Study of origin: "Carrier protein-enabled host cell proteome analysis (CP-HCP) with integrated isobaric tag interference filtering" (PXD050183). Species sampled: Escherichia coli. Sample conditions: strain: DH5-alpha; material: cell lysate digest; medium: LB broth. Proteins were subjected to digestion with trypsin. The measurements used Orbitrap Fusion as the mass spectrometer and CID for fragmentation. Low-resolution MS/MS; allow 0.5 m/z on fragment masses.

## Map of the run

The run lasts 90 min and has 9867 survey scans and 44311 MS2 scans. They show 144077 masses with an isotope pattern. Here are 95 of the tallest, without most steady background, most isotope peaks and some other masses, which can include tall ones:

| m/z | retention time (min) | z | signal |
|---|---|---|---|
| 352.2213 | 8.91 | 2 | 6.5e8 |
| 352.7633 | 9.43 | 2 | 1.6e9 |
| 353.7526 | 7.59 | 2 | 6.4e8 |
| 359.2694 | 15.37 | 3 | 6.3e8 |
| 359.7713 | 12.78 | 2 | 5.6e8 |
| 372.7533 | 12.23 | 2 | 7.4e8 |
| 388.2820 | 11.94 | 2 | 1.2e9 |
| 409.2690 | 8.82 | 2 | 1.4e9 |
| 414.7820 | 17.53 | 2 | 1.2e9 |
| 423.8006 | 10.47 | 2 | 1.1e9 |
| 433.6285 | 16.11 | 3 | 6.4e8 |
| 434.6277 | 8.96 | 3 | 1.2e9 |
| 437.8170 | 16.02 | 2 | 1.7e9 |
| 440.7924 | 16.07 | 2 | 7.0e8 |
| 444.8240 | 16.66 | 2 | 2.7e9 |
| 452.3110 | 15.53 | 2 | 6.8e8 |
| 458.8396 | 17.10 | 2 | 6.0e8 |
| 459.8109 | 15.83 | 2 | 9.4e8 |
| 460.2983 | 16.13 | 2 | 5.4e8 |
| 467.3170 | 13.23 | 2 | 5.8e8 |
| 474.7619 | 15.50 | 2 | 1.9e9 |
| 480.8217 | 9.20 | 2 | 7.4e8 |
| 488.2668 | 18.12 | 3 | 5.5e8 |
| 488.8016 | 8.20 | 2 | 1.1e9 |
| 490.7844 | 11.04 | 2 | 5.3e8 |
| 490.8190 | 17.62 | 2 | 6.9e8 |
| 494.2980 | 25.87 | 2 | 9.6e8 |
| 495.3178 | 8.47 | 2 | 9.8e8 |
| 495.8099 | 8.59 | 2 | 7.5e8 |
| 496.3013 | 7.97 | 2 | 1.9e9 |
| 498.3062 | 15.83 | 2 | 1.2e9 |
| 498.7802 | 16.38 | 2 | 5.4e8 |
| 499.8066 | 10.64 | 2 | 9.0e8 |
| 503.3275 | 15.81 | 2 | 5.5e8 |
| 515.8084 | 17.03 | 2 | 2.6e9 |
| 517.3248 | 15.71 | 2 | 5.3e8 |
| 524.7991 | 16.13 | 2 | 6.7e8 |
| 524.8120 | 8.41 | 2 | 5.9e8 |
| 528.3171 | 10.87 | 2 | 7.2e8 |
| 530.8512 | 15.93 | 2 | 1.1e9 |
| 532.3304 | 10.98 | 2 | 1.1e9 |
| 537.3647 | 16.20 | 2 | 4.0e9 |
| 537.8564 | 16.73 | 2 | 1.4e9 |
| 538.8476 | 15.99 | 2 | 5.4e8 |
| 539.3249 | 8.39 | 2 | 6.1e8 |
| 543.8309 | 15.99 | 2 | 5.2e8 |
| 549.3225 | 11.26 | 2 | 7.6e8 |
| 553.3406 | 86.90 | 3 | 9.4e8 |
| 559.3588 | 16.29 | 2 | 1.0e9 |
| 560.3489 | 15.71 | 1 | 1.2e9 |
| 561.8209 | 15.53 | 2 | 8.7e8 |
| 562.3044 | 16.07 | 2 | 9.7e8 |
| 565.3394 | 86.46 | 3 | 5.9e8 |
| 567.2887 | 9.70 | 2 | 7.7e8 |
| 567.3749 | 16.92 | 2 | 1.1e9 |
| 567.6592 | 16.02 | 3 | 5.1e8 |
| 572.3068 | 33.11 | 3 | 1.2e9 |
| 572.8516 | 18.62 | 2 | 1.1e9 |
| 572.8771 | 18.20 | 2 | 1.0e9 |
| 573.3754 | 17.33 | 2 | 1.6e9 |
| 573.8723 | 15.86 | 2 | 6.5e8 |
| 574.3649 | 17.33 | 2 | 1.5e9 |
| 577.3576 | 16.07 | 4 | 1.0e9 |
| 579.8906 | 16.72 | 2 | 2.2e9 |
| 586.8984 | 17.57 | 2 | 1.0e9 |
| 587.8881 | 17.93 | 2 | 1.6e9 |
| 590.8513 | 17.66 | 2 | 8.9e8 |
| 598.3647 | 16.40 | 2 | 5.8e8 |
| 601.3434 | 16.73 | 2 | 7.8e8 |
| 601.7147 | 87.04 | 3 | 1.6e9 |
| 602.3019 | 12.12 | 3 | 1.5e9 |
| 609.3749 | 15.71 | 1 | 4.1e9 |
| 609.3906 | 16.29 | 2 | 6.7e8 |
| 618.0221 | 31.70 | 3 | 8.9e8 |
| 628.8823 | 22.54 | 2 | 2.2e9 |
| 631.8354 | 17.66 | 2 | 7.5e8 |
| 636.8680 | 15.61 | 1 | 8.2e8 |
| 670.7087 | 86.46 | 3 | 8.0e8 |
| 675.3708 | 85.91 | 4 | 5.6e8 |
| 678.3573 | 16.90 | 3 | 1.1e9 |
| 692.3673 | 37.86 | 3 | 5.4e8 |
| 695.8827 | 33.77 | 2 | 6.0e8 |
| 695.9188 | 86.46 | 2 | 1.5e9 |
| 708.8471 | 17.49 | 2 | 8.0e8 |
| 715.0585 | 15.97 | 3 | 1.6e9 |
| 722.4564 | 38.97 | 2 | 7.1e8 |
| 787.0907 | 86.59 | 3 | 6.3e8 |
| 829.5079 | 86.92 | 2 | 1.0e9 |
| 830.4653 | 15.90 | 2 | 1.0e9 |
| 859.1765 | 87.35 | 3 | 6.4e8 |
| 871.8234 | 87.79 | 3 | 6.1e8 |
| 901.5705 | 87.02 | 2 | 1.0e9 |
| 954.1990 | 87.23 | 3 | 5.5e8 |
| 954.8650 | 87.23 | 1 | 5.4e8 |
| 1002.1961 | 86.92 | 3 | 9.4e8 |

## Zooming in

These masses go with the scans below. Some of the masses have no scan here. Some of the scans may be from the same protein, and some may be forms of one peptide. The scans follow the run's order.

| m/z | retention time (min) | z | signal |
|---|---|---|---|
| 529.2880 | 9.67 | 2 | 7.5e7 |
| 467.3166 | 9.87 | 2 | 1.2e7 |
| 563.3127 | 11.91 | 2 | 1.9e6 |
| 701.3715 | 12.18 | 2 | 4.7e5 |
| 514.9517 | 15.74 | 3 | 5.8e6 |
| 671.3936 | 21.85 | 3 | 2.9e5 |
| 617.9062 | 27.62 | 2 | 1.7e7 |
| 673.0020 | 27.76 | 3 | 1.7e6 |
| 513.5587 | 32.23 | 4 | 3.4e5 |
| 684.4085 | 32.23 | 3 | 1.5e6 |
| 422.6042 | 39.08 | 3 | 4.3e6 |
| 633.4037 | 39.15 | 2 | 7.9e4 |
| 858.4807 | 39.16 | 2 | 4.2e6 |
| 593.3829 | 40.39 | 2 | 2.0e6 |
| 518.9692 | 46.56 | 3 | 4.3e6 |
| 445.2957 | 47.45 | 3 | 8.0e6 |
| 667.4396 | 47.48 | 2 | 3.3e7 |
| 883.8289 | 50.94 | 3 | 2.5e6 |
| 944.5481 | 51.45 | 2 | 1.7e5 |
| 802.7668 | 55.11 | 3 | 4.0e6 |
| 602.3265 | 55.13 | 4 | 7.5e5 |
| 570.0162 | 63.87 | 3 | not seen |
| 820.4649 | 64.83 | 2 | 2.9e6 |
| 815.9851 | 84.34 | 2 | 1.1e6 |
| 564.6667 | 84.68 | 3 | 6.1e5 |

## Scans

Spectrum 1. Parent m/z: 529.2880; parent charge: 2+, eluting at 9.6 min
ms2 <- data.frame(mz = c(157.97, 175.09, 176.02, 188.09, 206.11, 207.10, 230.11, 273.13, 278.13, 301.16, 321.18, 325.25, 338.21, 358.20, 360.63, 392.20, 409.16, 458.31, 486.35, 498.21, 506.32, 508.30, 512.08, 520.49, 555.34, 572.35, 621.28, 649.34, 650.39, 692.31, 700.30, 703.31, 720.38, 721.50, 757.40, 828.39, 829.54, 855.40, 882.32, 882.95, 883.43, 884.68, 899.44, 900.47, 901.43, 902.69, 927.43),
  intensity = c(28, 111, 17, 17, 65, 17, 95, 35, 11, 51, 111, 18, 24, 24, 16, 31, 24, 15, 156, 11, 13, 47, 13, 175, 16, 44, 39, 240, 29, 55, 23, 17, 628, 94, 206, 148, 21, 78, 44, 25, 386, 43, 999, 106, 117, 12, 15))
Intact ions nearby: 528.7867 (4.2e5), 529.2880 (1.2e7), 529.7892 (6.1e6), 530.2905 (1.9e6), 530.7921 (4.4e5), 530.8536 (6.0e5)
Fragment annotation:
720.38 → b5
883.43 → b6
649.34 → b4
757.40 → y6
520.49 → prec-H2O 2+
486.35 → b3
175.09 → y1
321.18 → y2-NH3
721.50 → b5 iso1
855.40 → a6
692.31 → a5
301.16 → b1
572.35 → y4
621.28 → a4
273.13 → a1
392.20 → y3-NH3
650.39 → b4 iso1
338.21 → y2
409.16 → y3
358.20 → b2
700.30 → y5
458.31 → a3
Top candidate: (+229.16)-AGQYAYR
Assignment confidence: 99%
Other contenders: n/a
From: Large ribosomal subunit protein bL20 (rplT, P0A7L5)

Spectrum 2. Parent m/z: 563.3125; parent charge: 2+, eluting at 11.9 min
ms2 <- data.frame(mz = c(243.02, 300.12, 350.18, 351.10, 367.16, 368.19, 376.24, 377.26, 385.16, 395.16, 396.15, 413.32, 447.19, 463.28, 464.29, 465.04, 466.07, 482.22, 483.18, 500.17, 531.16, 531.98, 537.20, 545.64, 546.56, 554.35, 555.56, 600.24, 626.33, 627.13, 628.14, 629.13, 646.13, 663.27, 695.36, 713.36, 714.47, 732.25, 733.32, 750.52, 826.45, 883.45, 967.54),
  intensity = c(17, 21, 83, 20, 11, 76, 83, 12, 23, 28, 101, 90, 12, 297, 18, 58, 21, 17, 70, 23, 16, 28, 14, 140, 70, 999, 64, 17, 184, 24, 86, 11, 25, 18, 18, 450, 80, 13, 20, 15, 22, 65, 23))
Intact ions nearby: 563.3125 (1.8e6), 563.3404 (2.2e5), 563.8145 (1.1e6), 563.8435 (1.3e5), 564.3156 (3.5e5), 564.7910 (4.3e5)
Fragment annotation:
554.35 → prec-H2O 2+
713.36 → y4
463.28 → y2
626.33 → y3
396.15 → b4-NH3
413.32 → b4
376.24 → y1
714.47 → y4 iso1
483.18 → b5-NH3
883.45 → y6
395.16 → b4-H2O
627.13 → y3 iso1
500.17 → b5
385.16 → a4
826.45 → y5
300.12 → b3
733.32 → b7-NH3
464.29 → y2 iso1
663.27 → b6
695.36 → y4-H2O
243.02 → b2
482.22 → b5-H2O
732.25 → b7-H2O
377.26 → y1 iso1
Top candidate: QNGISYSK(+229.16)
Assignment confidence: 99%
Other contenders: n/a
From: Large ribosomal subunit protein bL20 (rplT, P0A7L5)

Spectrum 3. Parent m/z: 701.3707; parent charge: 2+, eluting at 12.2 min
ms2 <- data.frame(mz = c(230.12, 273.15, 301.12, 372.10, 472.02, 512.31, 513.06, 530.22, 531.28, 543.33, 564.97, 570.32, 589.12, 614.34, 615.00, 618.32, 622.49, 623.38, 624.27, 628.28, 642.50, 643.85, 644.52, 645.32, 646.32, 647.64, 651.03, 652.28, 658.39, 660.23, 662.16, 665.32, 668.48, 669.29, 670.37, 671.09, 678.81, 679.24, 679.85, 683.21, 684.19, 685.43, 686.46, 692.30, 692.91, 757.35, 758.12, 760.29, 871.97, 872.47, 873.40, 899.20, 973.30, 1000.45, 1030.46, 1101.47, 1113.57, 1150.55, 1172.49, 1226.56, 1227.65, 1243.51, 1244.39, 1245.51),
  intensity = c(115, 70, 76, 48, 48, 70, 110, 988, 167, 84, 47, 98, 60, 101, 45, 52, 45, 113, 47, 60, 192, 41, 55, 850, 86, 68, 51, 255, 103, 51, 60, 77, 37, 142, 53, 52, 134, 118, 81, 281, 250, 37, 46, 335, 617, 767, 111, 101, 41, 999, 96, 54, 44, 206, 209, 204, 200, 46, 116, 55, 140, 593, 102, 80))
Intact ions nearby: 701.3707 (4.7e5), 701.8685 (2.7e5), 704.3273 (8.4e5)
Fragment annotation:
872.47 → b7
530.22 → y4
645.32 → y5
757.35 → b6
692.30 → prec-H2O 2+
1030.46 → y9
1000.45 → b8
1101.47 → y10
1113.57 → b9
642.50 → b5
531.28 → y4 iso1
1227.65 → b10
760.29 → y6
614.34 → a5
873.40 → b7 iso1
646.32 → y5 iso1
543.33 → b4
301.12 → b1
512.31 → y4-H2O
273.15 → a1
628.28 → y5-NH3
973.30 → y8
Top candidate: (+229.16)-AAGNVDDQINR
Assignment confidence: 99%
Other contenders: n/a
From: Inner membrane protein YejM (yejM, P0AD29)

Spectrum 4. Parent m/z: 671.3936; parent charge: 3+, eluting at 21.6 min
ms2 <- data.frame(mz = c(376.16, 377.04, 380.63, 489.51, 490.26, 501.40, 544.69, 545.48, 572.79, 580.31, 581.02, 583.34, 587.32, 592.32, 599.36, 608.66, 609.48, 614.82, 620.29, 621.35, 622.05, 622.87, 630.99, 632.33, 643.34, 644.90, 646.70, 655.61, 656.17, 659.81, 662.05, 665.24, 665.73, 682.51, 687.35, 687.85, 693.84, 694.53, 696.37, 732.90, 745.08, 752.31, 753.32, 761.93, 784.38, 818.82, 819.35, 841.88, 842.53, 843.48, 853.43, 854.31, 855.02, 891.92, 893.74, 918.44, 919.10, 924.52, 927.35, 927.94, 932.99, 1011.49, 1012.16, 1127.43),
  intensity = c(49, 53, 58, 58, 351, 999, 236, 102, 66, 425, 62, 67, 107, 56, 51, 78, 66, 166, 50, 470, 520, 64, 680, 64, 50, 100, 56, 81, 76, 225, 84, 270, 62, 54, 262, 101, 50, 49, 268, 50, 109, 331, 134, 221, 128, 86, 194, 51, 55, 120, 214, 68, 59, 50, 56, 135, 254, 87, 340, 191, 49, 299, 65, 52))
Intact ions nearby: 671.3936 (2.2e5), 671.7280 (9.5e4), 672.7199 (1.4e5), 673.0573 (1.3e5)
Fragment annotation:
501.40 → b5 2+
630.99 → b8 2+
622.05 → b8-H2O 2+
621.35 → y3
580.31 → b7 2+
490.26 → y2
752.31 → y4
1011.49 → y7
696.37 → b9 2+
687.35 → b9-H2O 2+
544.69 → b6 2+
761.93 → b10 2+
853.43 → y5
819.35 → b11 2+
753.32 → y4 iso1
587.32 → b1
924.52 → y6
854.31 → y5 iso1
682.51 → b2-H2O
376.16 → y1
Top candidate: (+229.16)-K(+229.16)ISVDSATMMNK(+229.16)
Assignment confidence: 99%
Other contenders: n/a
From: 1-deoxy-D-xylulose 5-phosphate reductoisomerase (dxr, P45568)

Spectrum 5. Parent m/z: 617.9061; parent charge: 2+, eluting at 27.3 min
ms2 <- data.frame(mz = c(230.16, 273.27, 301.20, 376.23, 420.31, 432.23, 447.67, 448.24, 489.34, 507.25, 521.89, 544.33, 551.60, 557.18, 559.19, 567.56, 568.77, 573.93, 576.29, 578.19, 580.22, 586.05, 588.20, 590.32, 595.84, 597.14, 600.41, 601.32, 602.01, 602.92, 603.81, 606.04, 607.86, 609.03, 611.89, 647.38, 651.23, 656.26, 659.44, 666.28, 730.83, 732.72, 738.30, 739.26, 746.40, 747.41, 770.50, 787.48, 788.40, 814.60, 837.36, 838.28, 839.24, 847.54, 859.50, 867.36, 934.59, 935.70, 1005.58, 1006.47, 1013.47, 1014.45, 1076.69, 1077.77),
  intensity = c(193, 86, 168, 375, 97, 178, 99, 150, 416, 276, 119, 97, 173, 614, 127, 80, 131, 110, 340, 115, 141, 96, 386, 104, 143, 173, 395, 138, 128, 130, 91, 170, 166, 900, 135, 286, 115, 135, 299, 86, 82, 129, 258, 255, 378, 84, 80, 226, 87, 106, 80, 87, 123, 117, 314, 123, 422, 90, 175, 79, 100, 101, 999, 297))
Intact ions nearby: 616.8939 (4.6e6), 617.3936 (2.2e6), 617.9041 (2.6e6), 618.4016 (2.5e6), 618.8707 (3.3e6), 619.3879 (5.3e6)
Fragment annotation:
609.03 → prec-H2O 2+
934.59 → y6
489.34 → y2
746.40 → b5
376.23 → y1
576.29 → b3
859.50 → b6
659.44 → y4
647.38 → b4
787.48 → y5
301.20 → b1
448.24 → b2
559.19 → b3-NH3
420.31 → a2
935.70 → y6 iso1
788.40 → y5 iso1
273.27 → a1
747.41 → b5 iso1
770.50 → y5-NH3
Top candidate: (+229.16)-AFQAVIK(+229.16)
Assignment confidence: 99%
Other contenders: n/a
From: Large ribosomal subunit protein bL20 (rplT, P0A7L5)

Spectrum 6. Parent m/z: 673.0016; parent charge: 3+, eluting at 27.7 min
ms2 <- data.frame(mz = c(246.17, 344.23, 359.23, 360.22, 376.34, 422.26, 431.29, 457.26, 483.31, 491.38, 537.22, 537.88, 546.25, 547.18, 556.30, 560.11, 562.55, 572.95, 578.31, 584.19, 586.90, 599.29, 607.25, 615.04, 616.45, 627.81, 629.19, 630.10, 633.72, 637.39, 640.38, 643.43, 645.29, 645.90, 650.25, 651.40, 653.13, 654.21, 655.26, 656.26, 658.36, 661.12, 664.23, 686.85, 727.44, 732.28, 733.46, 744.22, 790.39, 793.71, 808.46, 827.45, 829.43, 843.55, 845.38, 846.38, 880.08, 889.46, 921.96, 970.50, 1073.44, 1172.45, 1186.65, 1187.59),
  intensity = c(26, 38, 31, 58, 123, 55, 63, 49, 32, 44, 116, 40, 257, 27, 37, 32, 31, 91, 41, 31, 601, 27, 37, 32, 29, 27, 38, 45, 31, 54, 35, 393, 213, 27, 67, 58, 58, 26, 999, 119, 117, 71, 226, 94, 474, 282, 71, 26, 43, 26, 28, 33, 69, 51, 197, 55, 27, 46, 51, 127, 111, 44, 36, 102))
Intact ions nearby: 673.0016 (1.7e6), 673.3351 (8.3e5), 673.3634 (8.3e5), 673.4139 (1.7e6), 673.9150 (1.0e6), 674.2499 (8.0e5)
Fragment annotation:
586.90 → b8 2+
727.44 → b11-H2O 2+
643.43 → b9 2+
732.28 → y7
546.25 → y5
645.29 → y6
845.38 → y8
537.22 → b7 2+
1073.44 → b7
686.85 → b10 2+
733.46 → y7 iso1
829.43 → b13 2+
431.29 → y4
360.22 → y3
846.38 → y8 iso1
637.39 → y12 2+
921.96 → b15 2+
1172.45 → b8
556.30 → a3
827.45 → y8-H2O
359.23 → b1
547.18 → y5 iso1
246.17 → y2
Top candidate: (+229.16)-EPQC(+57.02)VDDVLSVDANAR
Assignment confidence: 99%
Other contenders: n/a
From: 1-deoxy-D-xylulose 5-phosphate reductoisomerase (dxr, P45568)

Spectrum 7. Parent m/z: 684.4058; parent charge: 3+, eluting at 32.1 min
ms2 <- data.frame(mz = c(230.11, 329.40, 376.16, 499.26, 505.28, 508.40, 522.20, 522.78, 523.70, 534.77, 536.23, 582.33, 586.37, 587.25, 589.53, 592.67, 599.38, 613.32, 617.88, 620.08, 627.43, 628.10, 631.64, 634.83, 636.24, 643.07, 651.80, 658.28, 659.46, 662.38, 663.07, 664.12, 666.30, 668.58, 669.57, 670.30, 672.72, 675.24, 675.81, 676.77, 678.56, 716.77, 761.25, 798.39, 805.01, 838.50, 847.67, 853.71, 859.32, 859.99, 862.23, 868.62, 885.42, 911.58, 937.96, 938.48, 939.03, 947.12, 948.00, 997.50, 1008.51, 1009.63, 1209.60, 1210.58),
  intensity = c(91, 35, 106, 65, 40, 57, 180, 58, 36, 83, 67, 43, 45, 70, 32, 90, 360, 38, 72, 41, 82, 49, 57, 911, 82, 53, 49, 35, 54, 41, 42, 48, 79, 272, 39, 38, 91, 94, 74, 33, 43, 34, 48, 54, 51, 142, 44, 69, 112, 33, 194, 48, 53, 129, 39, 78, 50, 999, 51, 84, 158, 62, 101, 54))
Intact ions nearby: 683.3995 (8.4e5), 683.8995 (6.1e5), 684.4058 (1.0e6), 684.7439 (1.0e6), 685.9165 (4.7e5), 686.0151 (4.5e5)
Fragment annotation:
862.23 → y11 2+
522.20 → b6 2+
1008.51 → y6
838.50 → b11 2+
911.58 → y5
376.16 → y1
627.43 → b8 2+
666.30 → y3-NH3
587.25 → b4
536.23 → y2
1009.63 → y6 iso1
798.39 → y4
805.01 → y10 2+
Top candidate: (+229.16)-VNSGVK(+229.16)PLDFC(+57.02)K(+229.16)
Assignment confidence: 99%
Other contenders: n/a
From: 1-deoxy-D-xylulose 5-phosphate reductoisomerase (dxr, P45568)

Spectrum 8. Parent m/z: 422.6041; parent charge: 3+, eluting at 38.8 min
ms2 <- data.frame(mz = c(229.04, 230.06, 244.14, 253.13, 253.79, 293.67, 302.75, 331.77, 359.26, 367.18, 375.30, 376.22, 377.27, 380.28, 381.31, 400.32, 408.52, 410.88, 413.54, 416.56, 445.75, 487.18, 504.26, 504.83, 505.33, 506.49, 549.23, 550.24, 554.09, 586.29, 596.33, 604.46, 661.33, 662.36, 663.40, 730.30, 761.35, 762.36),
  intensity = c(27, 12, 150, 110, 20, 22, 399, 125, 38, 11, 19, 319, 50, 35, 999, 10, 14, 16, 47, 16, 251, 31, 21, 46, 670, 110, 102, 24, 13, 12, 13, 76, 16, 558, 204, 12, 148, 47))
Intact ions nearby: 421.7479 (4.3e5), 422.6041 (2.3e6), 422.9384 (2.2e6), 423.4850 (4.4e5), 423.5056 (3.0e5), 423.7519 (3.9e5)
Fragment annotation:
381.31 → b5 2+
505.33 → y2
662.36 → b4
302.75 → y3 2+
376.22 → y1
445.75 → b6 2+ or y6 2+
663.40 → b4 iso1
761.35 → b5
331.77 → b4 2+
506.49 → y2 iso1
253.13 → y2 2+
549.23 → b3
604.46 → y3
762.36 → b5 iso1
487.18 → y2-H2O
550.24 → b3 iso1
Top candidate: (+229.16)-FTALVEK(+229.16)
Assignment confidence: 99%
Other contenders: n/a
From: Large ribosomal subunit protein bL20 (rplT, P0A7L5)

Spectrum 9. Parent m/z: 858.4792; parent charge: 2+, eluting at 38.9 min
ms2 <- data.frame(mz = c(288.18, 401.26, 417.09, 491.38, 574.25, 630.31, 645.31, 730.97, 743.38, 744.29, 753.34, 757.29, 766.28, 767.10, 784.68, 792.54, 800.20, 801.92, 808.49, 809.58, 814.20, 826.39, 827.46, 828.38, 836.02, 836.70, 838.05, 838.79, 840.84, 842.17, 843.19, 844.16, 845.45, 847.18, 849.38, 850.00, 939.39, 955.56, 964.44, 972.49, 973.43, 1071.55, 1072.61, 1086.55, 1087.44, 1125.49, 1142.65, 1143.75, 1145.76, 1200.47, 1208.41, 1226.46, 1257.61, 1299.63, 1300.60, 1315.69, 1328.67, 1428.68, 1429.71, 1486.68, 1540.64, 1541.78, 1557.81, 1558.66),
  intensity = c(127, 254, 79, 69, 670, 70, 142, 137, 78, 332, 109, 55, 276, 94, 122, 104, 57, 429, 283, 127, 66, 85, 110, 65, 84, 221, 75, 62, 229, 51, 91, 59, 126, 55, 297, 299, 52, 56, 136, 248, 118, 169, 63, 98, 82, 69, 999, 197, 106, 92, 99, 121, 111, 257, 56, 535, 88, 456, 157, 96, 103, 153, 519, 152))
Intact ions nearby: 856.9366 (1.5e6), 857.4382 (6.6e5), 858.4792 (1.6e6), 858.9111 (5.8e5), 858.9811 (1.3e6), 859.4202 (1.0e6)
Fragment annotation:
1142.65 → y10
574.25 → b4
1315.69 → b11
1428.68 → b12
744.29 → b6
849.38 → prec-H2O 2+
401.26 → y3
972.49 → y8
1143.75 → y10 iso1
1071.55 → y9
1429.71 → y13
1541.78 → b13
645.31 → b5
288.18 → y2
845.45 → b7
1257.61 → y11
827.46 → b7-H2O
1200.47 → b10
1328.67 → y12
743.38 → y6
1125.49 → y10-NH3
1072.61 → y9 iso1
Top candidate: (+229.16)-GTADAVTQNLDIIR
Assignment confidence: 99%
Other contenders: n/a
From: Glucose-1-phosphate adenylyltransferase (glgC, P0A6V3)

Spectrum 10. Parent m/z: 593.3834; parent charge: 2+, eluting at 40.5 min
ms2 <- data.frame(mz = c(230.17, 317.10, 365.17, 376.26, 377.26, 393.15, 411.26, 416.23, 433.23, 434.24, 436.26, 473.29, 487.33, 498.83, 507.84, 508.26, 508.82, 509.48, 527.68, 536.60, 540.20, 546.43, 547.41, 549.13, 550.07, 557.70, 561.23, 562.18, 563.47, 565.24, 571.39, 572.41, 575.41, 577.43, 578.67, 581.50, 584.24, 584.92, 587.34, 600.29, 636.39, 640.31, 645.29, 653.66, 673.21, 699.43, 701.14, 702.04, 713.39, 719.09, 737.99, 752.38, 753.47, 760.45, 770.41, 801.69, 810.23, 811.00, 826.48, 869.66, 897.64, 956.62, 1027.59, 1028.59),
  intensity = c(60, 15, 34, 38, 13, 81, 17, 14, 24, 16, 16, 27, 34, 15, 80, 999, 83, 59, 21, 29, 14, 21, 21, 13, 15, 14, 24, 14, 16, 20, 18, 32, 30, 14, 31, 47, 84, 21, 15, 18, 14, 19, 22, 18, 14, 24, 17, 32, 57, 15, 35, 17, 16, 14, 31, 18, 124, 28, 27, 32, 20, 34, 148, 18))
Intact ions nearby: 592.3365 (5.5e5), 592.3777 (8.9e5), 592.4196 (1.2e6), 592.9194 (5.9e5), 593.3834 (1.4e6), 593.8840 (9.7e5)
Fragment annotation:
584.24 → prec-H2O 2+
713.39 → b5
487.33 → b3
572.41 → a4
770.41 → y8
473.29 → y5
826.48 → b6
699.43 → y7
897.64 → b7
Top candidate: (+229.16)-SVALILAGGR
Assignment confidence: 90%
Other contenders: n/a
From: Glucose-1-phosphate adenylyltransferase (glgC, P0A6V3)

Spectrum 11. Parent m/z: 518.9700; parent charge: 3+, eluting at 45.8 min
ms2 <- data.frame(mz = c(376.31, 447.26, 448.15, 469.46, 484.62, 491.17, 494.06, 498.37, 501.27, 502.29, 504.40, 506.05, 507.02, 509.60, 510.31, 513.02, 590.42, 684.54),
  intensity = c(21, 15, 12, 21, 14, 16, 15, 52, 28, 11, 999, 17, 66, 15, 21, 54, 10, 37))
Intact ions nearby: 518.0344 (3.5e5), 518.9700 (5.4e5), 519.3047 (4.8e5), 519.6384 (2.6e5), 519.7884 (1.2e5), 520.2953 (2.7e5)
Fragment annotation: nothing assigned
Top candidate: no peptide assigned

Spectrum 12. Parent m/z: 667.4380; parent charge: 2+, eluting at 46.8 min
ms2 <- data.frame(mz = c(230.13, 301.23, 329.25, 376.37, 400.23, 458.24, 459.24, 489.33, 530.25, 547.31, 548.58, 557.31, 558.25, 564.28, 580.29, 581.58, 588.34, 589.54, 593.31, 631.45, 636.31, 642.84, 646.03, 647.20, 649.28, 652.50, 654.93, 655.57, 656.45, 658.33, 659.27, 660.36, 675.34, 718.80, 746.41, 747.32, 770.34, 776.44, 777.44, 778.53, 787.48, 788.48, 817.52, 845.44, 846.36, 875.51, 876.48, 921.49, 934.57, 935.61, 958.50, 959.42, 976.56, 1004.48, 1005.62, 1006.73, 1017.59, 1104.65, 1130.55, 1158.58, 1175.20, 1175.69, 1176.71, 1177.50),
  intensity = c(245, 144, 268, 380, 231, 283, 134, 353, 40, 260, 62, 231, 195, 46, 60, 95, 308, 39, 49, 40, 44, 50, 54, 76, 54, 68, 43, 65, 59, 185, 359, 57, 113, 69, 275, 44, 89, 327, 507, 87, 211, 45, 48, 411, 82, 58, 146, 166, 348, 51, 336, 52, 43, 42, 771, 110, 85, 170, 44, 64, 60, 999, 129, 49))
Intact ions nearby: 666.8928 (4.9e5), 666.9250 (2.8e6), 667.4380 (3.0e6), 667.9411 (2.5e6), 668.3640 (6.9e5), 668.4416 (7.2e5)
Compared with scan 5, this peptide measures about 99.06 Da heavier. Recurring here: that scan's y1, y2, y5 and y6. Moved by the same mass: scan 5's b1 to 400.23 (b2 here), b2 to 547.31 (b3 here), b3 to 675.34 (b4 here), b4 to 746.41 (b5 here), b5 to 845.44 (b6 here).
Fragment annotation:
1005.62 → y7
845.44 → b6
376.37 → y1
489.33 → y2
934.57 → y6
958.50 → b7
588.34 → y3
746.41 → b5
329.25 → b1
547.31 → b3
400.23 → b2
787.48 → y5
301.23 → a1
675.34 → b4
1006.73 → y7 iso1
846.36 → b6 iso1
959.42 → b7 iso1
935.61 → y6 iso1
817.52 → a6
788.48 → y5 iso1
747.32 → b5 iso1
530.25 → b3-NH3
Top candidate: (+229.16)-VAFQAVIK(+229.16)
Assignment confidence: 99%
Other contenders: n/a
From: Large ribosomal subunit protein bL20 (rplT, P0A7L5)

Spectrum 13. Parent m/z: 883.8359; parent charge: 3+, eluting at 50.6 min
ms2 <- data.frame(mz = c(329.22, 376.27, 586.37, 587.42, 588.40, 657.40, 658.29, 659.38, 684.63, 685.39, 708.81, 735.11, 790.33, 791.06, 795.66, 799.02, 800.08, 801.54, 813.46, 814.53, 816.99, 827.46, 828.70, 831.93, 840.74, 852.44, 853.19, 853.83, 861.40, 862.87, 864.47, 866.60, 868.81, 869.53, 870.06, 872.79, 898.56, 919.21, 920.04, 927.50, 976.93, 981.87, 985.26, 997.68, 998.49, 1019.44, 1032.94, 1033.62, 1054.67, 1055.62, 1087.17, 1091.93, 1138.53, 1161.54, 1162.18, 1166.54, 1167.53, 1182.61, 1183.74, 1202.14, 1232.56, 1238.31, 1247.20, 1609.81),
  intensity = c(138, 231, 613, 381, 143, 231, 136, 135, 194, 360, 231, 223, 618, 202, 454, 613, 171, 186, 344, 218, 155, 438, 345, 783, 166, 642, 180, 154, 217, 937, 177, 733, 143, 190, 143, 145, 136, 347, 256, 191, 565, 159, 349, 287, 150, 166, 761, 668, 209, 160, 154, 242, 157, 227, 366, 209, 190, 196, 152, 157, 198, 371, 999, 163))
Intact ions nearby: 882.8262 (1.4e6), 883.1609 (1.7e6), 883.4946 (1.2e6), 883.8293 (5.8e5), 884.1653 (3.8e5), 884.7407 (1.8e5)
Fragment annotation:
862.87 → b13 2+
1032.94 → b16 2+
586.37 → y3
919.21 → b14 2+
813.46 → y5
997.68 → y7
376.27 → y1
1161.54 → y18 2+
814.53 → y5 iso1
1054.67 → y8
1182.61 → y9
684.63 → b9 2+
1055.62 → y8 iso1
1183.74 → y9 iso1
998.49 → y7 iso1
329.22 → b1
Top candidate: (+229.16)-VPEQYQQEHVQGAINIPLK(+229.16)
Assignment confidence: 99%
Other contenders: n/a
From: Thiosulfate sulfurtransferase PspE (pspE, P23857)

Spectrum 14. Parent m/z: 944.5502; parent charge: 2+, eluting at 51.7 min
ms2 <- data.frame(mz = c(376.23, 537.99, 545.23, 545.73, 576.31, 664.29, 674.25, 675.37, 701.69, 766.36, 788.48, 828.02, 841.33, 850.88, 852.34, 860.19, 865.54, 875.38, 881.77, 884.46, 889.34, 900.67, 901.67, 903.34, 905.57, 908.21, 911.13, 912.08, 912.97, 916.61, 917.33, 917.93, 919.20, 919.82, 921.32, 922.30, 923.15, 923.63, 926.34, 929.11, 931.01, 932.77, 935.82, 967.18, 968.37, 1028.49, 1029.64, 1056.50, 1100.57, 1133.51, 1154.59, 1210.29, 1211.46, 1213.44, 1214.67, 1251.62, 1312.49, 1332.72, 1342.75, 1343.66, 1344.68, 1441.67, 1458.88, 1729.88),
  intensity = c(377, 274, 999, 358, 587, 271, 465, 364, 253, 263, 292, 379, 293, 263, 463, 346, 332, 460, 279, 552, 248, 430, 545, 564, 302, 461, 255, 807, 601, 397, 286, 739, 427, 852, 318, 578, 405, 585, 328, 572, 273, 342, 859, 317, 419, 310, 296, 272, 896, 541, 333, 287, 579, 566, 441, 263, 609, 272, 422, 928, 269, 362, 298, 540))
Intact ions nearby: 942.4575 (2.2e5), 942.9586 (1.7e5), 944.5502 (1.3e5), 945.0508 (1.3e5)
Fragment annotation:
545.23 → b3
1343.66 → y10
1100.57 → b8
935.82 → prec-H2O 2+
576.31 → y3
1213.44 → b9
674.25 → b4
1214.67 → y9
376.23 → y1
675.37 → y4
1441.67 → b11
1458.88 → y11
788.48 → y5
1344.68 → y10 iso1
Top candidate: (+229.16)-TVDELNQALVEAK(+229.16)
Assignment confidence: 99%
Other contenders: n/a
From: Thiol:disulfide interchange protein DsbD (dsbD, P58162)

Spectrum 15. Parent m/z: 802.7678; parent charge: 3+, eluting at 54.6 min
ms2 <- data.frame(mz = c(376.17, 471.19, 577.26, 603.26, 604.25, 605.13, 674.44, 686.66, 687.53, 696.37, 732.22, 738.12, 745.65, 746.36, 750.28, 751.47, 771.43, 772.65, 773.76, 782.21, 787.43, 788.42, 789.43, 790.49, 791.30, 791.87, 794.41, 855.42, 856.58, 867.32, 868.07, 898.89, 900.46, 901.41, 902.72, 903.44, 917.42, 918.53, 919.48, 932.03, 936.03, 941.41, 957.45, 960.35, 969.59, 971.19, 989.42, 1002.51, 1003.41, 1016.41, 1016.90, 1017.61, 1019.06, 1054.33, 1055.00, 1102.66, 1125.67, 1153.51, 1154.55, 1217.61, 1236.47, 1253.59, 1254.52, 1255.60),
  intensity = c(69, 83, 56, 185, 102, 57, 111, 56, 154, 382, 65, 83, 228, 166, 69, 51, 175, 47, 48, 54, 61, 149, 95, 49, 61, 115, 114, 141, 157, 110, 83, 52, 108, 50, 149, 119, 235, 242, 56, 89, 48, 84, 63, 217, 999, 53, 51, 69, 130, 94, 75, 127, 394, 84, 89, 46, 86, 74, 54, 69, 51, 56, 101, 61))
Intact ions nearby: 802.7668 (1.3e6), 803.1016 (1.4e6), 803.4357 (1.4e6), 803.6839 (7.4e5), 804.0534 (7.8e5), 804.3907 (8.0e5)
Fragment annotation:
917.42 → y7
745.65 → b11 2+
603.26 → y4
771.43 → y6-NH3
788.42 → y6
794.41 → y13-H2O 2+
674.44 → y5
900.46 → y7-NH3
1254.52 → y10
789.43 → y6 iso1
1016.41 → y8 or b17 2+
738.12 → y12 2+
471.19 → y2-H2O
868.07 → y14 2+
1153.51 → y9
376.17 → y1
1255.60 → y10 iso1
1253.59 → b9
577.26 → y9 2+
1154.55 → y9 iso1
989.42 → b7
901.41 → y7-NH3 iso1
Top candidate: (+229.16)-EILSEMGYTHVENAGGLK(+229.16)
Assignment confidence: 99%
Other contenders: n/a
From: Thiosulfate sulfurtransferase PspE (pspE, P23857)

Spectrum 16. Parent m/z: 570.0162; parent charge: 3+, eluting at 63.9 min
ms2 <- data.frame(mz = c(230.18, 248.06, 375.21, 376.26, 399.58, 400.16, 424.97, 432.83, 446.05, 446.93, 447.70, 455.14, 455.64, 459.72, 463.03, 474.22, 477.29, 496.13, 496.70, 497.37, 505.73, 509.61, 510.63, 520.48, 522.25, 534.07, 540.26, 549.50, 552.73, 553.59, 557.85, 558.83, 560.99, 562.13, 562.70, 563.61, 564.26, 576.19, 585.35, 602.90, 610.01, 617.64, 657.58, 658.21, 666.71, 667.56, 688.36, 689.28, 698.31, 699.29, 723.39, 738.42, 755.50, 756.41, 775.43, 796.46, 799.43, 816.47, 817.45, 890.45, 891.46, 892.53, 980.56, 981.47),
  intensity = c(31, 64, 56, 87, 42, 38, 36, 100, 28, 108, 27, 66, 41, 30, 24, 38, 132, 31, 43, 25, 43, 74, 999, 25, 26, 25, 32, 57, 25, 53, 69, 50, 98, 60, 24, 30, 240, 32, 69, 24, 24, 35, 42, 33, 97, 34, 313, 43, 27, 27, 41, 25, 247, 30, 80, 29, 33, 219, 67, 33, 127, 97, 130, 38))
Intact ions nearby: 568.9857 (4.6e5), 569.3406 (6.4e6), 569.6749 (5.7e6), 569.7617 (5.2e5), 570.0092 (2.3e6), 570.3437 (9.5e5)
Fragment annotation:
510.63 → b7 2+
688.36 → y6
755.50 → b5
564.26 → prec-H2O 3+
816.47 → y7
477.29 → y8 2+
446.93 → b6 2+
585.35 → b3
817.45 → y7 iso1
375.21 → y3
689.28 → y6 iso1
505.73 → y9 2+
474.22 → y4
756.41 → b5 iso1
Top candidate: (+229.16)-LLELGHQITVVTR
Assignment confidence: 99%
Other contenders: n/a
From: Epimerase family protein YfcH (yfcH, P77775)

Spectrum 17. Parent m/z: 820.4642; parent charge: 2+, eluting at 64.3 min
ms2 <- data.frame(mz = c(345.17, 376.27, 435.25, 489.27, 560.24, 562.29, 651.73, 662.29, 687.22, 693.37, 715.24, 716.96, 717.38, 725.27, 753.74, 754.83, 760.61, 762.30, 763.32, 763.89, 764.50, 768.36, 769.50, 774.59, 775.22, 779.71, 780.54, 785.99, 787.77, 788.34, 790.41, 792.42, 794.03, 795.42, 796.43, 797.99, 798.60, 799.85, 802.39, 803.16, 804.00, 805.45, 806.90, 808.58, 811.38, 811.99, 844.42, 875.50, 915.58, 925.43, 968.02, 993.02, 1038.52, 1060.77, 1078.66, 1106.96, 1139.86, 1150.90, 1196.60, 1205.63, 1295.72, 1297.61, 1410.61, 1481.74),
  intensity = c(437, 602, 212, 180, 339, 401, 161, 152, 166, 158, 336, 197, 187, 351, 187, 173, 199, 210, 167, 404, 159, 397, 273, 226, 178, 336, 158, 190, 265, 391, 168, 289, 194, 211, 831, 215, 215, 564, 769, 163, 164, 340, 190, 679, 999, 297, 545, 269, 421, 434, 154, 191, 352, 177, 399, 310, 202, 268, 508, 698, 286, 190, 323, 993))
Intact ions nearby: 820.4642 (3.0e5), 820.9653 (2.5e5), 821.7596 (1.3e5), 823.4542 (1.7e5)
Fragment annotation:
811.38 → prec-H2O 2+
796.43 → y4
376.27 → y1
844.42 → b6
1196.60 → y8
345.17 → b1
925.43 → y5
915.58 → b7
562.29 → y2
1078.66 → b8
1038.52 → y6
725.27 → y3
715.24 → b5
1295.72 → y9
Top candidate: (+229.16)-DVGTLEAYWK(+229.16)
Assignment confidence: 99%
Other contenders: n/a
From: Glucose-1-phosphate adenylyltransferase (glgC, P0A6V3)

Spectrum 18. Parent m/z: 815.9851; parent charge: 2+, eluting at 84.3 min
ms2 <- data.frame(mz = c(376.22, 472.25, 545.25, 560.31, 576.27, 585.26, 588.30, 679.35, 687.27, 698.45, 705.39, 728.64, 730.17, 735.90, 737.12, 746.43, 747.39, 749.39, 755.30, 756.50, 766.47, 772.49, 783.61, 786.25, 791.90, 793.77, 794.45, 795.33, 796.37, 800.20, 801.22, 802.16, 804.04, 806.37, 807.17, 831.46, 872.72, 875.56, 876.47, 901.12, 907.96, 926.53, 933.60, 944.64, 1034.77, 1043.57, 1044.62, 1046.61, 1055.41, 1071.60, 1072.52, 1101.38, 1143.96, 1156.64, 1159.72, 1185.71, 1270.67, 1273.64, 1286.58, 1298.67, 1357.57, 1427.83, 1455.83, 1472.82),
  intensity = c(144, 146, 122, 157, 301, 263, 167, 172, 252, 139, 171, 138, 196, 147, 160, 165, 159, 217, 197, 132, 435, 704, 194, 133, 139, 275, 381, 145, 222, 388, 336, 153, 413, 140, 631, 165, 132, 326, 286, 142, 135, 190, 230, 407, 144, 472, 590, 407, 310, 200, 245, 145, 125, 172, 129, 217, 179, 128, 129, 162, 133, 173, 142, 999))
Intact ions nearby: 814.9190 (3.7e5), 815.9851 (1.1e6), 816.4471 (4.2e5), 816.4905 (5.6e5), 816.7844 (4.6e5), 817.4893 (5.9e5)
Fragment annotation:
772.49 → a5
807.17 → prec-H2O 2+
1043.57 → y11
944.64 → y10
800.20 → b5
687.27 → b4
730.17 → y8
926.53 → y10-H2O
1270.67 → y13
1156.64 → y12
588.30 → b3
831.46 → y9
560.31 → a3
1286.58 → b11
Top candidate: (+229.16)-MNIVITGGTGLIGR
Assignment confidence: 99%
Other contenders: n/a
From: Epimerase family protein YfcH (yfcH, P77775)

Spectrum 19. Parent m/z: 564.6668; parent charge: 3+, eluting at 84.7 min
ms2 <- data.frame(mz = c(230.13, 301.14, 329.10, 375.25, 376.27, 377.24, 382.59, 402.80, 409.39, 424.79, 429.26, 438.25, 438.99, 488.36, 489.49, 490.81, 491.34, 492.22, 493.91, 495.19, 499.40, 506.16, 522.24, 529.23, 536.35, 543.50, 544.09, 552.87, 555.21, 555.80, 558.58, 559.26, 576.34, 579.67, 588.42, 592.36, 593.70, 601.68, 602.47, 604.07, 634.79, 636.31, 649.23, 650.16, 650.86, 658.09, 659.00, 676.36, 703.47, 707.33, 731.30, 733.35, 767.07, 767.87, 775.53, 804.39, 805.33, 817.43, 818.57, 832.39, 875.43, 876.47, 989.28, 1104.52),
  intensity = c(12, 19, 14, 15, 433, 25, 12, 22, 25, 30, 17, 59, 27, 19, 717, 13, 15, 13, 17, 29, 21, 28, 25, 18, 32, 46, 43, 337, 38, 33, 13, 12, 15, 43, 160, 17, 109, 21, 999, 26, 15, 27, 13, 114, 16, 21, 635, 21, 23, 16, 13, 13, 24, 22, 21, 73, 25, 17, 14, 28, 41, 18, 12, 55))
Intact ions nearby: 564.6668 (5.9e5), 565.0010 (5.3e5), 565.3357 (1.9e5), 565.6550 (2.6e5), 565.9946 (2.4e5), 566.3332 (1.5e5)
Fragment annotation:
602.47 → b8 2+
489.49 → y2
659.00 → b9 2+
376.27 → y1
552.87 → b7 2+
588.42 → y3
650.16 → b9-H2O 2+
593.70 → b8-H2O 2+ or b8-NH3 2+
1104.52 → b7
555.21 → b3-NH3
377.24 → y1 iso1
703.47 → b4
Top candidate: (+229.16)-IDNMRNMVLK(+229.16)
Assignment confidence: 45%
Other contenders: n/a
From: Probable acyl-CoA dehydrogenase YdiO (ydiO, P0A9V0), if the peptide is right

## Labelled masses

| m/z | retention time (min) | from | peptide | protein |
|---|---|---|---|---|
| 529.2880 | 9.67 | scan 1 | (+229.16)-AGQYAYR | rplT |
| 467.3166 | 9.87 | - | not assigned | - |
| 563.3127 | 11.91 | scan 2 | QNGISYSK(+229.16) | rplT |
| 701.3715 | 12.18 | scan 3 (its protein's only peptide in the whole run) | (+229.16)-AAGNVDDQINR | yejM (rests on one peptide) |
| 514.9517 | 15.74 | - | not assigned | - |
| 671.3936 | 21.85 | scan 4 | (+229.16)-K(+229.16)ISVDSATMMNK(+229.16) | dxr |
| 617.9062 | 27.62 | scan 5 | (+229.16)-AFQAVIK(+229.16) | rplT |
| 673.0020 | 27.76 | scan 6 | (+229.16)-EPQC(+57.02)VDDVLSVDANAR | dxr |
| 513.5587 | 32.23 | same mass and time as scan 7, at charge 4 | (+229.16)-VNSGVK(+229.16)PLDFC(+57.02)K(+229.16) | dxr |
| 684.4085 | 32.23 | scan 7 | (+229.16)-VNSGVK(+229.16)PLDFC(+57.02)K(+229.16) | dxr |
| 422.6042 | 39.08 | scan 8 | (+229.16)-FTALVEK(+229.16) | rplT |
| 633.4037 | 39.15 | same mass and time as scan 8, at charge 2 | (+229.16)-FTALVEK(+229.16) | rplT |
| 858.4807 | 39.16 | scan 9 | (+229.16)-GTADAVTQNLDIIR | glgC |
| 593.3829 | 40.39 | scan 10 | (+229.16)-SVALILAGGR | glgC |
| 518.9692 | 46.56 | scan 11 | not assigned | - |
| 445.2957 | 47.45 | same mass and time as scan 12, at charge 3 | (+229.16)-VAFQAVIK(+229.16) | rplT |
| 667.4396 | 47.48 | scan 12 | (+229.16)-VAFQAVIK(+229.16) | rplT |
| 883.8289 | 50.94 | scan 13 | (+229.16)-VPEQYQQEHVQGAINIPLK(+229.16) | pspE |
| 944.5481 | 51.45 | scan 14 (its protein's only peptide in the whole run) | (+229.16)-TVDELNQALVEAK(+229.16) | dsbD (rests on one peptide) |
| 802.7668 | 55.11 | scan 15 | (+229.16)-EILSEMGYTHVENAGGLK(+229.16) | pspE |
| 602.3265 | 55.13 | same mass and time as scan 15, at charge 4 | (+229.16)-EILSEMGYTHVENAGGLK(+229.16) | pspE |
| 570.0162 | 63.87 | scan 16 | (+229.16)-LLELGHQITVVTR | yfcH |
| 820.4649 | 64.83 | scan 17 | (+229.16)-DVGTLEAYWK(+229.16) | glgC |
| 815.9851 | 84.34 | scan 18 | (+229.16)-MNIVITGGTGLIGR | yfcH |
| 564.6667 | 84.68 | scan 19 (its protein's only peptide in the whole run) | (+229.16)-IDNMRNMVLK(+229.16) (only a guess) | ydiO, if the peptide is right (rests on one peptide) |

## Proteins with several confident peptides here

- Scans 1, 2, 5, 8 and 12: 5 peptides of Large ribosomal subunit protein bL20 (rplT, P0A7L5). These scans cover residues 34-48, 71-78 and 106-112 of its 118 residues.
- Scans 4, 6 and 7: 3 peptides of 1-deoxy-D-xylulose 5-phosphate reductoisomerase (dxr, P45568). These scans cover residues 217-228, 290-301 and 371-386 of its 398 residues.
- Scans 9, 10 and 17: 3 peptides of Glucose-1-phosphate adenylyltransferase (glgC, P0A6V3). These scans cover residues 20-29, 116-129 and 276-285 of its 431 residues.
- Scans 13 and 15: 2 peptides of Thiosulfate sulfurtransferase PspE (pspE, P23857). These scans cover residues 28-46 and 78-95 of its 104 residues.
- Scans 16 and 18: 2 peptides of Epimerase family protein YfcH (yfcH, P77775). These scans cover residues 1-14 and 20-32 of its 297 residues.